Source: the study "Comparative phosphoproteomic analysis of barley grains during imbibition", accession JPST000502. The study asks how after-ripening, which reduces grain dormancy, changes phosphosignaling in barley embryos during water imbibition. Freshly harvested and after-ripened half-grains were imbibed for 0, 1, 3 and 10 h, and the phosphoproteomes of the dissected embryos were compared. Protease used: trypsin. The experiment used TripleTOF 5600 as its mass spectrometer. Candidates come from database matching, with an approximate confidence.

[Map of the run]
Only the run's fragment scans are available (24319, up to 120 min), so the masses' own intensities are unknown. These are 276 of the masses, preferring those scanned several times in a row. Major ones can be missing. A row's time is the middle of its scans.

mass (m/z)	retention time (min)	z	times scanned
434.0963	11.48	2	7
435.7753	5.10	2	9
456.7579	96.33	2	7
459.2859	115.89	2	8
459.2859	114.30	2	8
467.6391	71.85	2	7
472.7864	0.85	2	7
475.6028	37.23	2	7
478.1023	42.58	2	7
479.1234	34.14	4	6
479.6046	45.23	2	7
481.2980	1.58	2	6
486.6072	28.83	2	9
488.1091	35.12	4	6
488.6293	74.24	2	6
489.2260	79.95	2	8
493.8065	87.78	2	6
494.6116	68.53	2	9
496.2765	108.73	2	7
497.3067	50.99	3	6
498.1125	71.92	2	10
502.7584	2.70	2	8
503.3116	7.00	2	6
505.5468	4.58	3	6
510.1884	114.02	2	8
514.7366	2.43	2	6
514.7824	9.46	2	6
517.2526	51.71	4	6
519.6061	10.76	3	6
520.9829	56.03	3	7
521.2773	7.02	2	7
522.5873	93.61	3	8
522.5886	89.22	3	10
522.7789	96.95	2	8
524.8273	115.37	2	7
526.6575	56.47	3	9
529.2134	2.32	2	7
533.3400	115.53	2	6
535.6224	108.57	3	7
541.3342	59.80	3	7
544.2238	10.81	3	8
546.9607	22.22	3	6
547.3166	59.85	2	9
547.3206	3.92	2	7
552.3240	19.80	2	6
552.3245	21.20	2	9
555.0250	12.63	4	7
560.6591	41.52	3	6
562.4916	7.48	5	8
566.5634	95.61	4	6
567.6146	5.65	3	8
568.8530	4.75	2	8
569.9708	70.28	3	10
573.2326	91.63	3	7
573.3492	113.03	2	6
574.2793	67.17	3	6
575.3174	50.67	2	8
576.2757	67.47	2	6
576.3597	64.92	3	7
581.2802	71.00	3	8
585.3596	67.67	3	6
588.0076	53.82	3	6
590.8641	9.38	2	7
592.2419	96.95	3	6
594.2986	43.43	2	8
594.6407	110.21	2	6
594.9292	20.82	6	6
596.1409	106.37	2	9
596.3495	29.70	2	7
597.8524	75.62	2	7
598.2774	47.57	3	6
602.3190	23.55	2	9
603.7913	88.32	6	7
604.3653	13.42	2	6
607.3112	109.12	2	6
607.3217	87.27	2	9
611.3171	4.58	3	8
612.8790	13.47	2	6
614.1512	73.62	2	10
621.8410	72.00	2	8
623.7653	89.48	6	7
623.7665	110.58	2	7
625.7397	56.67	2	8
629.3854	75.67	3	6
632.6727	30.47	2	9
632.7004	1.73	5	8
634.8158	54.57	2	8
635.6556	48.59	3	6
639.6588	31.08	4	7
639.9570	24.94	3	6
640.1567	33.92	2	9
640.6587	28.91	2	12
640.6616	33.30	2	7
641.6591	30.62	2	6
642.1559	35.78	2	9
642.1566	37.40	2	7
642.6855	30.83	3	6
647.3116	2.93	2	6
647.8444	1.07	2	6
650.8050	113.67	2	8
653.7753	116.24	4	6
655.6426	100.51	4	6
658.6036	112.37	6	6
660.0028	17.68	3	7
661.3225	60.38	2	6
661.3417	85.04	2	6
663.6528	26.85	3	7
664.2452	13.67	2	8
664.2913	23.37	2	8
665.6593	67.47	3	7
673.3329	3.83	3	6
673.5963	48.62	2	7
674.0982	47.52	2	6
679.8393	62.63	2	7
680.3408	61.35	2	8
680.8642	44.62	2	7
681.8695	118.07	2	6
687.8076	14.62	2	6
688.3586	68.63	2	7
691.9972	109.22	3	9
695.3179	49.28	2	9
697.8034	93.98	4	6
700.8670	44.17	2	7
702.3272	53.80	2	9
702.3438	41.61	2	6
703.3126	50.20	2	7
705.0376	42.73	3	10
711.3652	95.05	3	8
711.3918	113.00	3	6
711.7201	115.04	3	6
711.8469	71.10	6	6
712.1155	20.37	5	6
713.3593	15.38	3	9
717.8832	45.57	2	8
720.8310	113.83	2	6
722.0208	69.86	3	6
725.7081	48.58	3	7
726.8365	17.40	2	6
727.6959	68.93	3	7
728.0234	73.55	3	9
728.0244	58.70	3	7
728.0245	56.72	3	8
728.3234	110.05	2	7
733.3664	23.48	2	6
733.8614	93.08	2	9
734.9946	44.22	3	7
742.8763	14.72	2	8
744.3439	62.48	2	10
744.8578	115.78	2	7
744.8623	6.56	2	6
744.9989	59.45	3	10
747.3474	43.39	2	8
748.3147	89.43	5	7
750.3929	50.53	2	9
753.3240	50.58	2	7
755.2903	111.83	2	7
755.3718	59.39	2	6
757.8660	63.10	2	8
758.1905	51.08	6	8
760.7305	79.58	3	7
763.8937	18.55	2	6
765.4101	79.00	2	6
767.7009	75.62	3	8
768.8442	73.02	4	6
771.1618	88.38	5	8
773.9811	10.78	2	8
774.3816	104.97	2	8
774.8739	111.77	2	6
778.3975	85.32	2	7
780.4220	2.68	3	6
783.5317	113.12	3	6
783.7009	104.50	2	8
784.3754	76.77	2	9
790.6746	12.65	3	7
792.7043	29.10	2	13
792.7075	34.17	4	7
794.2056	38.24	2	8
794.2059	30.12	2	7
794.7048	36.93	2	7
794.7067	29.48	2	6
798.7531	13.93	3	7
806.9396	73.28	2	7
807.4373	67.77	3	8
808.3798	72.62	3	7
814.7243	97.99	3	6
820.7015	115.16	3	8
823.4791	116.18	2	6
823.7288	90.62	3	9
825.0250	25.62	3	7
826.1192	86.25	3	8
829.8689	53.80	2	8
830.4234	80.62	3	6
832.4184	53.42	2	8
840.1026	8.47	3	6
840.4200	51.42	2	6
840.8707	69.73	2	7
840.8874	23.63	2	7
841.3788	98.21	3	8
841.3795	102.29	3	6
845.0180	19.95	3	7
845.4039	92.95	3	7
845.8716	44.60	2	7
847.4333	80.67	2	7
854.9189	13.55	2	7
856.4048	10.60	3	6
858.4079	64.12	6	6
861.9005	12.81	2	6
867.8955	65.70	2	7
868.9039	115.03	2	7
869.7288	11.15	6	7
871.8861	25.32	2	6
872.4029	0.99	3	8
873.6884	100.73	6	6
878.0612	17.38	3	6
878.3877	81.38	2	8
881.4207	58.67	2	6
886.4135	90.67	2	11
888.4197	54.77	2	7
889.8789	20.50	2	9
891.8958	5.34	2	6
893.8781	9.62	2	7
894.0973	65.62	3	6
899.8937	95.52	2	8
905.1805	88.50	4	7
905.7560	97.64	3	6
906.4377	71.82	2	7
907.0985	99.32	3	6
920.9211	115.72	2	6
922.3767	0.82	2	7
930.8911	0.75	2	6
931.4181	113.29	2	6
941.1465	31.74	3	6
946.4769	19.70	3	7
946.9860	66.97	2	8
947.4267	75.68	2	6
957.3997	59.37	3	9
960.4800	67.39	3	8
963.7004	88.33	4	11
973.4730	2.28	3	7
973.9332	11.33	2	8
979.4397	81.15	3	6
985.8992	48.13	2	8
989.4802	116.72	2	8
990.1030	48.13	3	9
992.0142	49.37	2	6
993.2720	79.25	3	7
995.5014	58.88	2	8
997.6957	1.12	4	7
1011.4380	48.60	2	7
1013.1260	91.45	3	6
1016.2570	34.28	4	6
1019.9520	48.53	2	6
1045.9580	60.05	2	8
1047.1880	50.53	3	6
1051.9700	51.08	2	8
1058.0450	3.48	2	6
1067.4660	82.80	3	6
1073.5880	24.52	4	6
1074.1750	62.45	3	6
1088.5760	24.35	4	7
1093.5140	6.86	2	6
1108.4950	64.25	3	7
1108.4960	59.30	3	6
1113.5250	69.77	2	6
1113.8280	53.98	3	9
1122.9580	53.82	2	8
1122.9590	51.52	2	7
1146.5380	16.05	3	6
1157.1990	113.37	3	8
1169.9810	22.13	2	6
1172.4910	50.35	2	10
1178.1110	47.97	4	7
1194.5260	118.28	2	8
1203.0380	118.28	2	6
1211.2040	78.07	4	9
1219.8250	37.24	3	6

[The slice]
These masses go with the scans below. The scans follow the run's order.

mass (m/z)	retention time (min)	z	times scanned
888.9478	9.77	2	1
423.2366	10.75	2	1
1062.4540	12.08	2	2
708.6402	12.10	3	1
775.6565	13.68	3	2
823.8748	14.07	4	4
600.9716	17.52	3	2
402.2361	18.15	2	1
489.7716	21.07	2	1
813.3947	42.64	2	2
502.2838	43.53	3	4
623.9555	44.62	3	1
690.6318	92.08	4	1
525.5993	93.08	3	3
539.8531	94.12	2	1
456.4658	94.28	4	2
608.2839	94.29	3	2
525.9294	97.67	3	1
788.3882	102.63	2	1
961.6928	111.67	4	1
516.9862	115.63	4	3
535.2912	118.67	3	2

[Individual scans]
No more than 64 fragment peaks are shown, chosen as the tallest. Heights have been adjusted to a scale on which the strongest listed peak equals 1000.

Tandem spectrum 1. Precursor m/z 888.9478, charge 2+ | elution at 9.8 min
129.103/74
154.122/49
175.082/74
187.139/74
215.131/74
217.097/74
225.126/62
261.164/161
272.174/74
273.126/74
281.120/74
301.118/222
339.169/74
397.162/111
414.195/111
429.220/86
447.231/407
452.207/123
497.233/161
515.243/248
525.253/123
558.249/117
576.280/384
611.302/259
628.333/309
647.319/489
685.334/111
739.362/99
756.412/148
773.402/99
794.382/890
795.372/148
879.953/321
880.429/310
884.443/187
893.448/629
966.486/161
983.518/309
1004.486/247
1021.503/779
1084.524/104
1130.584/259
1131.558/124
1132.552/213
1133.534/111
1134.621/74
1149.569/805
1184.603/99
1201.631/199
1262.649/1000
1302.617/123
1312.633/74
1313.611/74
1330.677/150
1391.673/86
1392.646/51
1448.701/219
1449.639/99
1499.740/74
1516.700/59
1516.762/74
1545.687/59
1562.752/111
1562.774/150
Top hit: LTNGELQQVFAEWNK
Match confidence: 99%
Marked peaks: 447.231 [y3]; 576.280 [y4]; 647.319 [y5]; 794.382 [y6]; 893.448 [y7]; 1021.503 [y8]; 1149.569 [y9]; 1262.649 [y10]; 1391.673 [y11]; 1448.701 [y12]; 1562.752 [y13]; 515.243 [b5]; 628.333 [b6]; 884.443 [b8]; 983.518 [b9]; 1130.584 [b10]; 1201.631 [b11]; 1330.677 [b12]; 1516.762 [b13]; 129.103 [y1-18]; 429.220 [y3-18]; 1004.486 [y8-17]; 1131.558 [y9-18]; 1132.552 [y9-17]; 497.233 [b5-18]; 611.302 [b6-17]; 739.362 [b7-17]; 966.486 [b9-17]; 1184.603 [b11-17]; 1312.633 [b12-18]; 1313.611 [b12-17]; 1499.740 [b13-17]; 879.953 [parent-18^2]; 880.429 [parent-17^2]; 414.195 [internal NGEL]

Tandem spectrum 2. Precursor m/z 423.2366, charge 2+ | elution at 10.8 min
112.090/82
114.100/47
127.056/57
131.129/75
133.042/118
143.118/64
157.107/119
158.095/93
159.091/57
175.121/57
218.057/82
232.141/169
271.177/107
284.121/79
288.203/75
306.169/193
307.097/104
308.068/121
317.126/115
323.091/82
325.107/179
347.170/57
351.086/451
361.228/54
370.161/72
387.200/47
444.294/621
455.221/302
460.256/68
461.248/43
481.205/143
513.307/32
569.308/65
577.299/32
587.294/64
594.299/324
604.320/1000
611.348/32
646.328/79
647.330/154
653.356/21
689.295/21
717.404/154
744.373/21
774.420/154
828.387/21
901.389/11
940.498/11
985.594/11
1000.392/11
Top hit: AGLC(cam)GVLR
Match confidence: 98%
Marked peaks: 175.121 [y1]; 288.203 [y2]; 444.294 [y4]; 604.320 [y5]; 717.404 [y6]; 774.420 [y7]; 157.107 [y1-18]; 158.095 [y1-17]; 271.177 [y2-17]; 587.294 [y5-17]; 653.356 [b7-18]; 317.126 [internal C(cam)GV]; 133.042 [imm(C(cam))]

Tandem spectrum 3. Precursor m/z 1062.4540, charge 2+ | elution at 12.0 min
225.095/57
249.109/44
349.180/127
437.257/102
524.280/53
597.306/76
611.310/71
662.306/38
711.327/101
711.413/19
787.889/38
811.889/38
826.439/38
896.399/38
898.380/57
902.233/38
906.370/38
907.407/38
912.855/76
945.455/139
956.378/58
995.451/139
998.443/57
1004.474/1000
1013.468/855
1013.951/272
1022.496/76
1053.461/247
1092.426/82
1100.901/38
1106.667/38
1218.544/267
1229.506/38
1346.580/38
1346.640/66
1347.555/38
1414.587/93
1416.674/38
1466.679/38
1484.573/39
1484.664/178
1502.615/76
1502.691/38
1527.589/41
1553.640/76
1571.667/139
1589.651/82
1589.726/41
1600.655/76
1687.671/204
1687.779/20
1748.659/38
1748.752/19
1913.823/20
Top hit: VISHSSS(ph)GAGESAYNTFSSR
Match confidence: 90%
Other possibilities: VISHSS(ph)SGAGESAYNTFSSR (confidence 10%)
Too few site-determining ions to place the modification firmly.
Marked peaks for the first candidate: 349.180 [y3]; 597.306 [y5]; 945.455 [y8]; 1218.544 [y11]; 1346.580 [y13]; 1600.655 [y15]; 1687.671 [y16]; 912.855 [y17^2]; 956.378 [y18^2]; 437.257 [b4]; 524.280 [b5]; 611.310 [b6]; 906.370 [b9]; 1092.426 [b11]; 1527.589 [b15]; 1589.651 [y16-98]; 907.407 [y18-98^2]; 1013.468 [parent-98^2]; 1053.461 [parent-18^2]

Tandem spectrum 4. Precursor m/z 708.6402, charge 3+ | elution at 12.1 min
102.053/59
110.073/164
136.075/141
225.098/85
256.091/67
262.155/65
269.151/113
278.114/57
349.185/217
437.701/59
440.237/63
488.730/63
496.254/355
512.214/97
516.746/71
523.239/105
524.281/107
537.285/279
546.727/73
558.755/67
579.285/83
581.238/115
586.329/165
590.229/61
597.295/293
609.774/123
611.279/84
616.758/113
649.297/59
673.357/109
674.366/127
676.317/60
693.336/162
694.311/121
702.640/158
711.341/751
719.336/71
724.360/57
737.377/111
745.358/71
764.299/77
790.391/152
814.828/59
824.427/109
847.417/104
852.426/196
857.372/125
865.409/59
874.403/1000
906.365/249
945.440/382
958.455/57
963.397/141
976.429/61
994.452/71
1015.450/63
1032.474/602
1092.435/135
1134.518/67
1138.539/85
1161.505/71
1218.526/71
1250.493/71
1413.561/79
The same neutral mass as scan 3, in a different charge state and at about the same time. A modification may sit on another residue here, which would move the fragments between the two sites. Recurring here: that scan's b5, b9, b11, y3, y5, y8 and y11.
Top hit: VISHSS(ph)SGAGESAYNTFSSR
Match confidence: 50%
Other possibilities: VISHSSS(ph)GAGESAYNTFSSR (confidence 40%)
Too few site-determining ions to place the modification firmly.
Marked peaks for the first candidate: 262.155 [y2]; 349.185 [y3]; 496.254 [y4]; 597.295 [y5]; 711.341 [y6]; 874.403 [y7]; 437.701 [y7^2]; 945.440 [y8]; 1032.474 [y9]; 516.746 [y9^2]; 1161.505 [y10]; 1218.526 [y11]; 609.774 [y11^2]; 524.281 [b5]; 906.365 [b9]; 963.397 [b10]; 1092.435 [b11]; 546.727 [b11^2]; 590.229 [b12^2]; 1250.493 [b13]; 1413.561 [b14]; 764.299 [b15^2]; 814.828 [b16^2]; 579.285 [y5-18]; 693.336 [y6-18]; 694.311 [y6-17]; 857.372 [y7-17]; 1015.450 [y9-17]; 865.409 [b10-98]; 994.452 [b11-98]; 581.238 [b12-18^2]; 616.758 [b13-18^2]; 702.640 [parent-18^3]; 225.098 [internal SH]; 278.114 [internal YN]; 102.053 [imm(E)]; 110.073 [imm(H)]; 136.075 [imm(Y)]

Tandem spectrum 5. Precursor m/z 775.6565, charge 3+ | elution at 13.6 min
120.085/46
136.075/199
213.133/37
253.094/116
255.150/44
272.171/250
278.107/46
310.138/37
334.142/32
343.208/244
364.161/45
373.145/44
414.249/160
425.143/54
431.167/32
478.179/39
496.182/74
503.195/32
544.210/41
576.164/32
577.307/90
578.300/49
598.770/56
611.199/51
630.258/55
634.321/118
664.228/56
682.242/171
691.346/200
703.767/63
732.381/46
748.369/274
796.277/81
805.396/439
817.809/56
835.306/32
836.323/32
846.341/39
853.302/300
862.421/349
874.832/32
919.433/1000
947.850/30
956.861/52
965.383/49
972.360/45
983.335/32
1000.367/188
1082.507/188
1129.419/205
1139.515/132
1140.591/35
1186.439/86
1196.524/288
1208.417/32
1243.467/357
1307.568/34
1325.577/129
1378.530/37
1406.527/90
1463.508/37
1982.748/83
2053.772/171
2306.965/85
Top hit: DHGDADANGFEGGYGGGGGGYAAPR
Match confidence: 99%
Marked peaks: 272.171 [y2]; 343.208 [y3]; 414.249 [y4]; 577.307 [y5]; 634.321 [y6]; 691.346 [y7]; 748.369 [y8]; 805.396 [y9]; 862.421 [y10]; 919.433 [y11]; 1082.507 [y12]; 1139.515 [y13]; 1196.524 [y14]; 598.770 [y14^2]; 1325.577 [y15]; 253.094 [b2]; 425.143 [b4]; 496.182 [b5]; 611.199 [b6]; 682.242 [b7]; 796.277 [b8]; 853.302 [b9]; 1000.367 [b10]; 1129.419 [b11]; 1186.439 [b12]; 1243.467 [b13]; 1406.527 [b14]; 703.767 [b14^2]; 817.809 [b18^2]; 874.832 [b20^2]; 1982.748 [b22]; 2053.772 [b23]; 255.150 [y2-17]; 1307.568 [y15-18]; 664.228 [b7-18]; 835.306 [b9-18]; 983.335 [b10-17]; 947.850 [b21-17^2]; 1378.530 [a14]; 334.142 [internal GFE]; 136.075 [imm(Y)]

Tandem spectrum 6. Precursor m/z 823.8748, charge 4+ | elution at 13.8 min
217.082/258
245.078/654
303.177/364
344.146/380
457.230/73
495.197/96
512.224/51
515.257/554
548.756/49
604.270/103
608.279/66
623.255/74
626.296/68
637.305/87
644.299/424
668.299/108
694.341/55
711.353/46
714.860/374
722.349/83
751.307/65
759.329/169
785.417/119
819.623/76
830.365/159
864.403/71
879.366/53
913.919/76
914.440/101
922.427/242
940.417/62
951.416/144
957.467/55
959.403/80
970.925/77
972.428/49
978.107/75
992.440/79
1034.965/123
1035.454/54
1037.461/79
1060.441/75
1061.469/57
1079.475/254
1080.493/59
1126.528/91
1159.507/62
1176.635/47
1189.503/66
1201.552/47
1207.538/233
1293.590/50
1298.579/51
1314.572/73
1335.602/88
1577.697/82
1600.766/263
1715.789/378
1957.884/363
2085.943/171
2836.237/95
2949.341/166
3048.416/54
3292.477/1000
Top hit: unidentified

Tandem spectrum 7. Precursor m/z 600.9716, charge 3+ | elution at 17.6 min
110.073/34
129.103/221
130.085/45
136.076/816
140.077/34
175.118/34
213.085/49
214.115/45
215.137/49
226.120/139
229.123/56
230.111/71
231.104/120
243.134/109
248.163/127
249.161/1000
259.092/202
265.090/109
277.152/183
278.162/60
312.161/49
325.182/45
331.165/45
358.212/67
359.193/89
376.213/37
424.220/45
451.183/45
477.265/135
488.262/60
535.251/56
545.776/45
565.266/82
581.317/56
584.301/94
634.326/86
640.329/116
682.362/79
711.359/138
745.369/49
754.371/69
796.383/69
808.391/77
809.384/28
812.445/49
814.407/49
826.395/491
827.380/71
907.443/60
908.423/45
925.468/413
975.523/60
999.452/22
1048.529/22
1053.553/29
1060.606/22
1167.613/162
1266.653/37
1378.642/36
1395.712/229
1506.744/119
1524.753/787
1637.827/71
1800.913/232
Top hit: YIEEVNKVDAYTQTK
Match confidence: 99%
Marked peaks: 248.163 [y2]; 376.213 [y3]; 477.265 [y4]; 640.329 [y5]; 711.359 [y6]; 826.395 [y7]; 925.468 [y8]; 1053.553 [y9]; 1167.613 [y10]; 584.301 [y10^2]; 1266.653 [y11]; 1395.712 [y12]; 1524.753 [y13]; 1637.827 [y14]; 277.152 [b2]; 975.523 [b8]; 488.262 [b8^2]; 545.776 [b9^2]; 129.103 [y1-18]; 130.085 [y1-17]; 358.212 [y3-18]; 359.193 [y3-17]; 312.161 [y5-17^2]; 808.391 [y7-18]; 907.443 [y8-18]; 908.423 [y8-17]; 1506.744 [y13-18]; 754.371 [y13-17^2]; 249.161 [a2]; 215.137 [internal IE-28]; 230.111 [internal TQ]; 243.134 [internal IE]; 259.092 [internal EE]; 451.183 [internal DAYT]; 136.076 [imm(Y)]

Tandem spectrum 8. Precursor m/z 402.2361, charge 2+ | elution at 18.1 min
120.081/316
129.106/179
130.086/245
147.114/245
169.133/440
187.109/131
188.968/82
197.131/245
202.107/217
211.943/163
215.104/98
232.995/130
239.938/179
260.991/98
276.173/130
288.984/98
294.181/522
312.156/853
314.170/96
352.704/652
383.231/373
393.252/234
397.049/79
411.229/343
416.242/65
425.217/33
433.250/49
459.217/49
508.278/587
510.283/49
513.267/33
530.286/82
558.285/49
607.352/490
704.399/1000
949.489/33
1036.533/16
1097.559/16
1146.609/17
Top hit: VPVDVFK
Match confidence: 99%
Marked peaks: 147.114 [y1]; 294.181 [y2]; 393.252 [y3]; 508.278 [y4]; 607.352 [y5]; 704.399 [y6]; 352.704 [y6^2]; 197.131 [b2]; 411.229 [b4]; 510.283 [b5]; 130.086 [y1-17]; 276.173 [y2-18]; 169.133 [a2]; 383.231 [a4]; 187.109 [internal VD-28]; 215.104 [internal VD]; 312.156 [internal PVD]; 120.081 [imm(F)]

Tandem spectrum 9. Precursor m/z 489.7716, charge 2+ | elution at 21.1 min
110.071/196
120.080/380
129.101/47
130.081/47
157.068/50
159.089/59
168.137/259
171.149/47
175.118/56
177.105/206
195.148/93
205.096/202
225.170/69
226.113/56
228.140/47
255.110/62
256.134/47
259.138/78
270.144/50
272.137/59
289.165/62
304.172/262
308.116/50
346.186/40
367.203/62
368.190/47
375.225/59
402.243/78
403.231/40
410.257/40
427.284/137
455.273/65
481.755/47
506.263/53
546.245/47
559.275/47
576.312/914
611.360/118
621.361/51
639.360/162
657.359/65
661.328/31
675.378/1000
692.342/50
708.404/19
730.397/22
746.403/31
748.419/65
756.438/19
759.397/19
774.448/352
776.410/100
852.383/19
Top hit: GFVVSSLNR
Match confidence: 99%
Marked peaks: 175.118 [y1]; 289.165 [y2]; 402.243 [y3]; 576.312 [y5]; 675.378 [y6]; 774.448 [y7]; 205.096 [b2]; 403.231 [b4]; 272.137 [y2-17]; 559.275 [y5-17]; 657.359 [y6-18]; 756.438 [y7-18]; 177.105 [a2]; 120.080 [imm(F)]

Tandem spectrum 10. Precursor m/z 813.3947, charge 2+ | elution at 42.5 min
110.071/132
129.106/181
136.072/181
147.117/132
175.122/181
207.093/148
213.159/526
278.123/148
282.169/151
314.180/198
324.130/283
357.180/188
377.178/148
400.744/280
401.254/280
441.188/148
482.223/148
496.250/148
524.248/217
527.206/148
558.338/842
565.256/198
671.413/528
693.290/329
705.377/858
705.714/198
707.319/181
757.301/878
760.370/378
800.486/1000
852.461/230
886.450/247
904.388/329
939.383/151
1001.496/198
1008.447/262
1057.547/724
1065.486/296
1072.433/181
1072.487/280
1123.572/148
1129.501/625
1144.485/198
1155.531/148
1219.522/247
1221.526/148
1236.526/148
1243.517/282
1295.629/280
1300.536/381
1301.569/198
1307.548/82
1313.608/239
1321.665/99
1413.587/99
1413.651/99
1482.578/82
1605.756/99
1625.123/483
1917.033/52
Top hit: VIIGNGPAFGC(cam)VM(ox)M(ox)K
Match confidence: 99%
Marked peaks: 441.188 [y3]; 757.301 [y6]; 904.388 [y7]; 1129.501 [y10]; 565.256 [y10^2]; 1243.517 [y11]; 1300.536 [y12]; 1413.651 [y13]; 707.319 [y13^2]; 213.159 [b2]; 1065.486 [y10-64]; 852.461 [b9-17]

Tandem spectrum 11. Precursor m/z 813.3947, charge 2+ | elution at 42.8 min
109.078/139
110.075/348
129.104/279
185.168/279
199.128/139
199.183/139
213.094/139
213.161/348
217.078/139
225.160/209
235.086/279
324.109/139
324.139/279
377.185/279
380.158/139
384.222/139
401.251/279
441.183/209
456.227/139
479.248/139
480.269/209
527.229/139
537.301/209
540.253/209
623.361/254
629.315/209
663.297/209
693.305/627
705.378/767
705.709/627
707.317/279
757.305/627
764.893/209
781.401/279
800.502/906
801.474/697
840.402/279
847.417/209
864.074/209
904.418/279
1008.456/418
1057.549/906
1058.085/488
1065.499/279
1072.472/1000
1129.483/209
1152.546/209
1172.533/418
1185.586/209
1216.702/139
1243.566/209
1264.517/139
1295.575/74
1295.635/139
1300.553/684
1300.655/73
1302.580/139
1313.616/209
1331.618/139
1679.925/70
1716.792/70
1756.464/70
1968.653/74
The same precursor as scan 10 and at about the same time. Shared peaks include scan 10's b2, y3, y6, y10, y12 and y13^2.
Top hit: VIIGNGPAFGC(cam)VM(ox)M(ox)K
Match confidence: 99%
Marked peaks: 441.183 [y3]; 540.253 [y4]; 757.305 [y6]; 1072.472 [y9]; 1129.483 [y10]; 1300.553 [y12]; 707.317 [y13^2]; 213.161 [b2]; 129.104 [y1-18]; 377.185 [y3-64]; 693.305 [y6-64]; 537.301 [b6-17]; 185.168 [a2]; 781.401 [parent-64^2]

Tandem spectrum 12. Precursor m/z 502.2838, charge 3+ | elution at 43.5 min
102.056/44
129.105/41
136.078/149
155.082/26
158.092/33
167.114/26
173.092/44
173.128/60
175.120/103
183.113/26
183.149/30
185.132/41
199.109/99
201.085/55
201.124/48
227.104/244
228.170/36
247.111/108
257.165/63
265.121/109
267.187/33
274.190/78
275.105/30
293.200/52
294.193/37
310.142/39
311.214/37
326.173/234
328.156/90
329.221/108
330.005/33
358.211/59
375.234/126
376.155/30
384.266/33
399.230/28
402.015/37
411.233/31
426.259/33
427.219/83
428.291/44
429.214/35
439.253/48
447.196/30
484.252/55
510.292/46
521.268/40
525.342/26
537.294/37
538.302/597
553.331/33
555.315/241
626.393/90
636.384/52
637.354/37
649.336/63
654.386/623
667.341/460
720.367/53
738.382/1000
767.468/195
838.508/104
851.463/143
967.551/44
Top hit: KVTPEVIAEYTVR
Match confidence: 99%
Marked peaks: 175.120 [y1]; 274.190 [y2]; 375.234 [y3]; 538.302 [y4]; 667.341 [y5]; 738.382 [y6]; 851.463 [y7]; 228.170 [b2]; 329.221 [b3]; 555.315 [b5]; 654.386 [b6]; 767.468 [b7]; 838.508 [b8]; 967.551 [b9]; 158.092 [y1-17]; 257.165 [y2-17]; 358.211 [y3-17]; 521.268 [y4-17]; 649.336 [y5-18]; 720.367 [y6-18]; 311.214 [b3-18]; 636.384 [b6-18]; 637.354 [b6-17]; 626.393 [a6]; 173.128 [internal VT-28]; 183.113 [internal VT-18]; 199.109 [internal TP]; 201.124 [internal VT]; 227.104 [internal PE]; 247.111 [internal YT-18]; 265.121 [internal YT]; 326.173 [internal PEV]; 427.219 [internal VTPE]; 510.292 [internal PEVIA]; 102.056 [imm(E)]; 136.078 [imm(Y)]

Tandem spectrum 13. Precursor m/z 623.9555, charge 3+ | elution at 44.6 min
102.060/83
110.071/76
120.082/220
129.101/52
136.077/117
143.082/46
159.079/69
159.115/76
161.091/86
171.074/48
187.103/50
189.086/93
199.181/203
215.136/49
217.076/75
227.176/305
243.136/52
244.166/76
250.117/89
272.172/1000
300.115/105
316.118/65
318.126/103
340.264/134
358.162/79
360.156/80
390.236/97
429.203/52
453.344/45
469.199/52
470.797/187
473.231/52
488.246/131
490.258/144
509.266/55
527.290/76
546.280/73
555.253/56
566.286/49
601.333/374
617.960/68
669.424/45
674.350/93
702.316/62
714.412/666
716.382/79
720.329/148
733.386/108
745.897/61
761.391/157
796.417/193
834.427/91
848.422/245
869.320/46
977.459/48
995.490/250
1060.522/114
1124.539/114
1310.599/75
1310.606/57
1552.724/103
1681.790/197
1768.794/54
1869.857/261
Top hit: TSELEDAEFSSFHSGVK
Match confidence: 99%
Marked peaks: 390.236 [y4]; 527.290 [y5]; 674.350 [y6]; 761.391 [y7]; 848.422 [y8]; 995.490 [y9]; 1124.539 [y10]; 1310.599 [y12]; 720.329 [y13^2]; 1552.724 [y14]; 1681.790 [y15]; 1768.794 [y16]; 189.086 [b2]; 318.126 [b3]; 129.101 [y1-18]; 171.074 [b2-18]; 300.115 [b3-18]; 161.091 [a2]; 617.960 [parent-18^3]; 358.162 [internal LED]; 110.071 [imm(H)]; 120.082 [imm(F)]

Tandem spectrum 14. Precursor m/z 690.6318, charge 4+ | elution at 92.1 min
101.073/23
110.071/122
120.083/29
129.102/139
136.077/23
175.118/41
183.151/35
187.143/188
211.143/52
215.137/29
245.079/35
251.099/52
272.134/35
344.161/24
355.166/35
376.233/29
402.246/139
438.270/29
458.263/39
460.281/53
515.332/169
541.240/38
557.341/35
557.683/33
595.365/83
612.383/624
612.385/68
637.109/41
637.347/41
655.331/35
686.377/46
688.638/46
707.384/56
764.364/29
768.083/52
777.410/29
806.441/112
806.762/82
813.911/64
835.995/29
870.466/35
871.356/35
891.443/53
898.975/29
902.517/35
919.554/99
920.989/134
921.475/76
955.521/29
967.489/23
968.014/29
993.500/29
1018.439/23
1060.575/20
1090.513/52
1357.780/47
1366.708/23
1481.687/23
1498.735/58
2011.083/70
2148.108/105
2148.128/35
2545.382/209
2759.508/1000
Top hit: TLKDEVASMDRRPLLDLGHPLLNR
Match confidence: 99%
Marked peaks: 175.118 [y1]; 402.246 [y3]; 515.332 [y4]; 612.383 [y5]; 919.554 [y8]; 460.281 [y8^2]; 1357.780 [y12]; 557.341 [y14^3]; 768.083 [y20^3]; 806.441 [y21^3]; 2545.382 [y22]; 215.137 [b2]; 458.263 [b4]; 686.377 [b6]; 1090.513 [b10]; 920.989 [b16^2]; 2011.083 [b18]; 2148.128 [b19]; 272.134 [y2-17]; 595.365 [y5-17]; 902.517 [y8-17]; 187.143 [a2]; 2759.508 [parent]; 183.151 [internal PL-28]; 211.143 [internal PL]; 245.079 [internal DE]; 438.270 [internal PLLN]; 110.071 [imm(H)]

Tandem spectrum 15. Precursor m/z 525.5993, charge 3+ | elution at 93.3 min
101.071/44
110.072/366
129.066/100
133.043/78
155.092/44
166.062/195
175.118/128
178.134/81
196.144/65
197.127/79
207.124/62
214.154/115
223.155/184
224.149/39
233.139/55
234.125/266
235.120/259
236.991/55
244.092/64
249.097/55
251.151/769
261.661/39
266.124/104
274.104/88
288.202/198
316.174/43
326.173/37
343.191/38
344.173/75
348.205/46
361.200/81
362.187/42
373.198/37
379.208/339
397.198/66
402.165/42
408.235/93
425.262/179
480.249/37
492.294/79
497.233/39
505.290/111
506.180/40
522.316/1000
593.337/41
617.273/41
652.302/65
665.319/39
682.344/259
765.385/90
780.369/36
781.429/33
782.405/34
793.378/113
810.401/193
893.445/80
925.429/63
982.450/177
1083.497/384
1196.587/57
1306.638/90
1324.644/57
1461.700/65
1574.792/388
Top hit: LHQITGDQC(cam)PHLR
Match confidence: 99%
Marked peaks: 175.118 [y1]; 288.202 [y2]; 425.262 [y3]; 522.316 [y4]; 261.661 [y4^2]; 682.344 [y5]; 810.401 [y6]; 925.429 [y7]; 982.450 [y8]; 1083.497 [y9]; 1196.587 [y10]; 1324.644 [y11]; 1461.700 [y12]; 251.151 [b2]; 379.208 [b3]; 492.294 [b4]; 593.337 [b5]; 765.385 [b7]; 893.445 [b8]; 408.235 [y3-17]; 505.290 [y4-17]; 665.319 [y5-17]; 793.378 [y6-17]; 1306.638 [y11-18]; 233.139 [b2-18]; 361.200 [b3-18]; 223.155 [a2]; 1574.792 [parent]; 207.124 [internal PH-28]; 235.120 [internal PH]; 244.092 [internal DQ]; 266.124 [internal HQ]; 274.104 [internal TGD]; 348.205 [internal PHL]; 101.071 [imm(Q)]; 110.072 [imm(H)]; 133.043 [imm(C(cam))]

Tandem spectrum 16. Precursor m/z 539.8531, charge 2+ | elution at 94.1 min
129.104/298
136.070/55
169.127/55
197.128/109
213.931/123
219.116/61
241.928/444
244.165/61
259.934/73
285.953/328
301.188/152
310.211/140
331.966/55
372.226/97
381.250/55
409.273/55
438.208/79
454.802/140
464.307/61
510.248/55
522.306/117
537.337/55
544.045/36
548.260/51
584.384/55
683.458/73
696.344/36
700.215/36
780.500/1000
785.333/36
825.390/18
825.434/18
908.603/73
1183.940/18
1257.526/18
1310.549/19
Top hit: AVKPVLVAGPK
Match confidence: 99%
Marked peaks: 244.165 [y2]; 301.188 [y3]; 372.226 [y4]; 584.384 [y6]; 683.458 [y7]; 780.500 [y8]; 908.603 [y9]; 454.802 [y9^2]; 129.104 [y1-18]; 381.250 [b8-17^2]; 409.273 [b9-18^2]; 197.128 [internal PV]

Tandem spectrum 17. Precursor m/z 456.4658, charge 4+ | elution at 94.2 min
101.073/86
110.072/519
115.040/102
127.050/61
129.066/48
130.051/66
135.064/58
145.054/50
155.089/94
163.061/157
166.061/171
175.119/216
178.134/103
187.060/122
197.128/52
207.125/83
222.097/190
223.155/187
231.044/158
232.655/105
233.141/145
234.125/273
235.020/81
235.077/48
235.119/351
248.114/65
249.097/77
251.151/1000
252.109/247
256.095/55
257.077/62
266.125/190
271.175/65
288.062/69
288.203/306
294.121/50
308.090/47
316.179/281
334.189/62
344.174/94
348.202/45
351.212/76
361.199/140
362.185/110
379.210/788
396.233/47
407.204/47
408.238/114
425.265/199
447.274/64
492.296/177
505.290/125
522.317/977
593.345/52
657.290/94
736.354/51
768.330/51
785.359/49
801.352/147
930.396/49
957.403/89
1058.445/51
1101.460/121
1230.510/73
Relative to scan 15, this peptide measures about 248.06 Da heavier. Recurring here: that scan's b2, b3, b4, b5, y1, y2, y3 and y4. Shifted by that mass: scan 15's y5 to 930.396, y6 to 1058.445, y8 to 1230.510.
Top hit: LHQITGDQC(gsh)PHLR
Match confidence: 90%
Marked peaks: 175.119 [y1]; 288.203 [y2]; 425.265 [y3]; 522.317 [y4]; 930.396 [y5]; 1058.445 [y6]; 1230.510 [y8]; 251.151 [b2]; 379.210 [b3]; 492.296 [b4]; 593.345 [b5]; 768.330 [b11^2]; 271.175 [y2-17]; 408.238 [y3-17]; 505.290 [y4-17]; 233.141 [b2-18]; 361.199 [b3-18]; 362.185 [b3-17]; 223.155 [a2]; 351.212 [a3]; 207.125 [internal PH-28]; 235.119 [internal PH]; 266.125 [internal HQ]; 348.202 [internal PHL]; 101.073 [imm(Q)]; 110.072 [imm(H)]

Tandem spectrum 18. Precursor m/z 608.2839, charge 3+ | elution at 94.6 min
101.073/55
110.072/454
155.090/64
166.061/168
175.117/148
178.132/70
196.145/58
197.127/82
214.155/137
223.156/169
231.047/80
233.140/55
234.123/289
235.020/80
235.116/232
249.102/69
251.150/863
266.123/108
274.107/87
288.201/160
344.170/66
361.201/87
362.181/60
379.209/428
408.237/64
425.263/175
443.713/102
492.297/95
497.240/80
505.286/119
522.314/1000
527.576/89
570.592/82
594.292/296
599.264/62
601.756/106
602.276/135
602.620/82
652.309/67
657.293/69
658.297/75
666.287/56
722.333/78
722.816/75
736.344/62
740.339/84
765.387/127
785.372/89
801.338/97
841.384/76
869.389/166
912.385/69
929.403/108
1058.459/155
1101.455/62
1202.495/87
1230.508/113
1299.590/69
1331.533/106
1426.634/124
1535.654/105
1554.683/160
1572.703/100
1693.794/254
The same neutral mass as scan 17, at another charge and at about the same time. The peaks in common include scan 17's b3, b4, y1, y2, y3, y4, y6 and y8.
Top hit: LHQITGDQC(gsh)PHLR
Match confidence: 90%
Marked peaks: 175.117 [y1]; 288.201 [y2]; 425.263 [y3]; 522.314 [y4]; 1058.459 [y6]; 1230.508 [y8]; 1331.533 [y9]; 666.287 [y9^2]; 722.816 [y10^2]; 1572.703 [y11]; 570.592 [y12^3]; 251.150 [b2]; 379.209 [b3]; 492.297 [b4]; 765.387 [b7]; 1535.654 [b11]; 408.237 [y3-17]; 505.286 [y4-17]; 1426.634 [y10-18]; 1554.683 [y11-18]; 233.140 [b2-18]; 361.201 [b3-18]; 362.181 [b3-17]; 223.156 [a2]; 602.276 [parent-18^3]; 266.123 [internal HQ]; 101.073 [imm(Q)]; 110.072 [imm(H)]

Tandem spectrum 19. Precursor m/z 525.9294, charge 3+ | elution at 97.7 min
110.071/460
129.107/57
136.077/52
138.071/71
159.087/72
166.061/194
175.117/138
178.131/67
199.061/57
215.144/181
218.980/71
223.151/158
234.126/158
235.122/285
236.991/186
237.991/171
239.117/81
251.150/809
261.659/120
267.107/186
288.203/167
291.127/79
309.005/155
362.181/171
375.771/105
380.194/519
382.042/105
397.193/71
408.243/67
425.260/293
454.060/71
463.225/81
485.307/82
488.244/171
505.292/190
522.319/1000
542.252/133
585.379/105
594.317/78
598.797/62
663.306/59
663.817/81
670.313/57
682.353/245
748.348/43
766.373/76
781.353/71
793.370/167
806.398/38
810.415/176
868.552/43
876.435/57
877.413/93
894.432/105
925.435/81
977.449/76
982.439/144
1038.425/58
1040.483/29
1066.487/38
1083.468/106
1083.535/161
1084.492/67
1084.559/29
Compared with scan 15, this peptide measures about 0.99 Da heavier. Shared peaks include that scan's y2, y3, y4, y4^2, y5, y6, y7 and y8. Moved by the same mass: scan 15's b3 to 380.194, b5 to 594.317, b7 to 766.373, b8 to 894.432.
Top hit: LHQ(deam)ITGDQC(cam)PHLR
Match confidence: 99%
Marked peaks: 175.117 [y1]; 288.203 [y2]; 425.260 [y3]; 522.319 [y4]; 261.659 [y4^2]; 682.353 [y5]; 810.415 [y6]; 925.435 [y7]; 463.225 [y7^2]; 982.439 [y8]; 542.252 [y9^2]; 598.797 [y10^2]; 663.306 [y11^2]; 251.150 [b2]; 380.194 [b3]; 594.317 [b5]; 766.373 [b7]; 894.432 [b8]; 408.243 [y3-17]; 505.292 [y4-17]; 793.370 [y6-17]; 397.193 [y6-17^2]; 1066.487 [y9-17]; 362.181 [b3-18]; 748.348 [b7-18]; 876.435 [b8-18]; 877.413 [b8-17]; 267.107 [internal HQ(deam)]; 110.071 [imm(H)]

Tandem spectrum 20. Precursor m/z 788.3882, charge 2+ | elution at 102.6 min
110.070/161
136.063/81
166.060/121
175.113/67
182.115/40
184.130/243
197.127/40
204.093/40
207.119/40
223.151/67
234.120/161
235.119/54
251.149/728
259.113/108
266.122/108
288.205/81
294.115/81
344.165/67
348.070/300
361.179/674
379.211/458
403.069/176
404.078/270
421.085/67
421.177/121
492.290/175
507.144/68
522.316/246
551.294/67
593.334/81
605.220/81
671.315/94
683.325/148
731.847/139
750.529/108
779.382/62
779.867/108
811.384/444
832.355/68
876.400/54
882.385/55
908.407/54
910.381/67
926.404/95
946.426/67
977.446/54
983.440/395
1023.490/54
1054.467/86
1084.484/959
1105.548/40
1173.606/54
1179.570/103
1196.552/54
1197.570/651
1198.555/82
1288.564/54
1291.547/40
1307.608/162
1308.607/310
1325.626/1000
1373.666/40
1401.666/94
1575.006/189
Same neutral mass as scan 19, at another charge, but 5 min later. A modification may sit on another residue here, which would move the fragments between the two sites. The peaks in common include that scan's b2, y2 and y4.
Top hit: LHQITGDQ(deam)C(cam)PHLR
Match confidence: 99%
Marked peaks: 288.205 [y2]; 522.316 [y4]; 811.384 [y6]; 926.404 [y7]; 983.440 [y8]; 1084.484 [y9]; 1197.570 [y10]; 1325.626 [y11]; 731.847 [y12^2]; 251.149 [b2]; 379.211 [b3]; 492.290 [b4]; 593.334 [b5]; 1054.467 [b9]; 1288.564 [b11]; 1401.666 [b12]; 908.407 [y7-18]; 1179.570 [y10-18]; 1307.608 [y11-18]; 1308.607 [y11-17]; 1373.666 [a12]; 779.382 [parent-18^2]; 779.867 [parent-17^2]; 235.119 [internal PH]; 266.122 [internal HQ]; 110.070 [imm(H)]

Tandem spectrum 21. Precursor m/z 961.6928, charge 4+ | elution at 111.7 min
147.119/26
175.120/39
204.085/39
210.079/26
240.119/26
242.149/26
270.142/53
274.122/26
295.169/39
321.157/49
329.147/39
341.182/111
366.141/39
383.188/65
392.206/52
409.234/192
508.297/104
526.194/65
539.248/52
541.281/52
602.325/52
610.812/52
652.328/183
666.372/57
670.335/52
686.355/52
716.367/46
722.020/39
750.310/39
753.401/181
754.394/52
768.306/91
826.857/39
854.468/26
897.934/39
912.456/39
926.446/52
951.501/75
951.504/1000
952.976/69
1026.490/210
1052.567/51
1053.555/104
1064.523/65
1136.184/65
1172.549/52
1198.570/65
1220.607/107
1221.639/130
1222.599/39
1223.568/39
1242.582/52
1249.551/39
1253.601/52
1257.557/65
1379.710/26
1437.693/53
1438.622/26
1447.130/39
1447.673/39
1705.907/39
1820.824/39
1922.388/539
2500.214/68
Top hit: ASS(ph)LSELGFDAGGASSGFFRPVADGC(cam)PATPTSSAVPHR
Match confidence: 35%
Other possibilities: AS(ph)SLSELGFDAGGASSGFFRPVADGC(cam)PATPTSSAVPHR (confidence 35%); ASSLS(ph)ELGFDAGGASSGFFRPVADGC(cam)PATPTSSAVPHR (confidence 15%)
Too few site-determining ions to place the modification firmly.
Marked peaks for the first candidate: 175.120 [y1]; 409.234 [y3]; 508.297 [y4]; 666.372 [y6]; 753.401 [y7]; 951.501 [y9]; 1052.567 [y10]; 610.812 [y12^2]; 1437.693 [y14]; 526.194 [b5]; 768.306 [b7]; 1447.130 [b29^2]; 392.206 [y3-17]; 1198.570 [y23-18^2]; 1242.582 [y24-17^2]; 341.182 [b4-98]; 670.335 [b7-98]; 750.310 [b7-18]; 1438.622 [b29-17^2]; 1922.388 [parent^2]

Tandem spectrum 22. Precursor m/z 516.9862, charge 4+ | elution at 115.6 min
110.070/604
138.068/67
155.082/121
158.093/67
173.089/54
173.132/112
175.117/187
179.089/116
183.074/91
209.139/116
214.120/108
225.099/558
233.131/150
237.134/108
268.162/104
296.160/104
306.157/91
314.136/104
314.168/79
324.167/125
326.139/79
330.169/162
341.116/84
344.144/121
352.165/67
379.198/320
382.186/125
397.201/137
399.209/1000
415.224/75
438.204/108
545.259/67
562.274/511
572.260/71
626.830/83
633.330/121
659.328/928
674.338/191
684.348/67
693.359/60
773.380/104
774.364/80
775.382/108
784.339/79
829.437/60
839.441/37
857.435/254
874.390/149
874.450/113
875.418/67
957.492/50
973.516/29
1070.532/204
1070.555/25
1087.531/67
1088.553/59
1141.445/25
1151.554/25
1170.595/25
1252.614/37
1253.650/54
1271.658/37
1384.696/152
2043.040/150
Top hit: unassigned

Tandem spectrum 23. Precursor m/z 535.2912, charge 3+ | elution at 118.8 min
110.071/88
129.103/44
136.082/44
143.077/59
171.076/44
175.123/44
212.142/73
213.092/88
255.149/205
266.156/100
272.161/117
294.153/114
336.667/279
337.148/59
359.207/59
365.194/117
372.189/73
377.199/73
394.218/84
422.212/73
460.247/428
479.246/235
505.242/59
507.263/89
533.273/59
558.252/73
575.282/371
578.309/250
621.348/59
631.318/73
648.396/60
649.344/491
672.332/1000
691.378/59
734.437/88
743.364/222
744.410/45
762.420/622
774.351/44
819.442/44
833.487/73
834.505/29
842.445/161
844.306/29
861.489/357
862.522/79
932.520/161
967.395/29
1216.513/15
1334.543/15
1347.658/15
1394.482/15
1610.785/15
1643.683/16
Top hit: AAAAHGVALVAPDTSPR
Match confidence: 99%
Marked peaks: 359.207 [y3]; 460.247 [y4]; 575.282 [y5]; 672.332 [y6]; 336.667 [y6^2]; 743.364 [y7]; 372.189 [y7^2]; 842.445 [y8]; 422.212 [b5]; 578.309 [b7]; 649.344 [b8]; 762.420 [b9]; 861.489 [b10]; 932.520 [b11]; 255.149 [y2-17]; 558.252 [y5-17]; 744.410 [b9-18]; 394.218 [a5]; 621.348 [a8]; 294.153 [internal HGV]; 365.194 [internal AHGV]; 110.071 [imm(H)]

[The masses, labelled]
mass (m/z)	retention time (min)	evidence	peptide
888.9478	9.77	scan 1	LTNGELQQVFAEWNK
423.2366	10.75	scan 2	AGLC(cam)GVLR
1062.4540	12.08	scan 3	VISHSSS(ph)GAGESAYNTFSSR (site uncertain)
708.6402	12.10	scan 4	VISHSS(ph)SGAGESAYNTFSSR (site uncertain)
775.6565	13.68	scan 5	DHGDADANGFEGGYGGGGGGYAAPR
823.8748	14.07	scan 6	unknown
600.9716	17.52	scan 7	YIEEVNKVDAYTQTK
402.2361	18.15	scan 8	VPVDVFK
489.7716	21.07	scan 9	GFVVSSLNR
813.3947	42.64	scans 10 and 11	VIIGNGPAFGC(cam)VM(ox)M(ox)K
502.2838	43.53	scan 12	KVTPEVIAEYTVR
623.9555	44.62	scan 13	TSELEDAEFSSFHSGVK
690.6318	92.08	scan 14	TLKDEVASMDRRPLLDLGHPLLNR
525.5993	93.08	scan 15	LHQITGDQC(cam)PHLR
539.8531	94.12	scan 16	AVKPVLVAGPK
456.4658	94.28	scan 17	LHQITGDQC(gsh)PHLR
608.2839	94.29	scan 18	LHQITGDQC(gsh)PHLR
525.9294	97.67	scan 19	LHQ(deam)ITGDQC(cam)PHLR
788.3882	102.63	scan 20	LHQITGDQ(deam)C(cam)PHLR
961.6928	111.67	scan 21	ASS(ph)LSELGFDAGGASSGFFRPVADGC(cam)PATPTSSAVPHR (site uncertain)
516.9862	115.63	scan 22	unknown
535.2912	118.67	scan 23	AAAAHGVALVAPDTSPR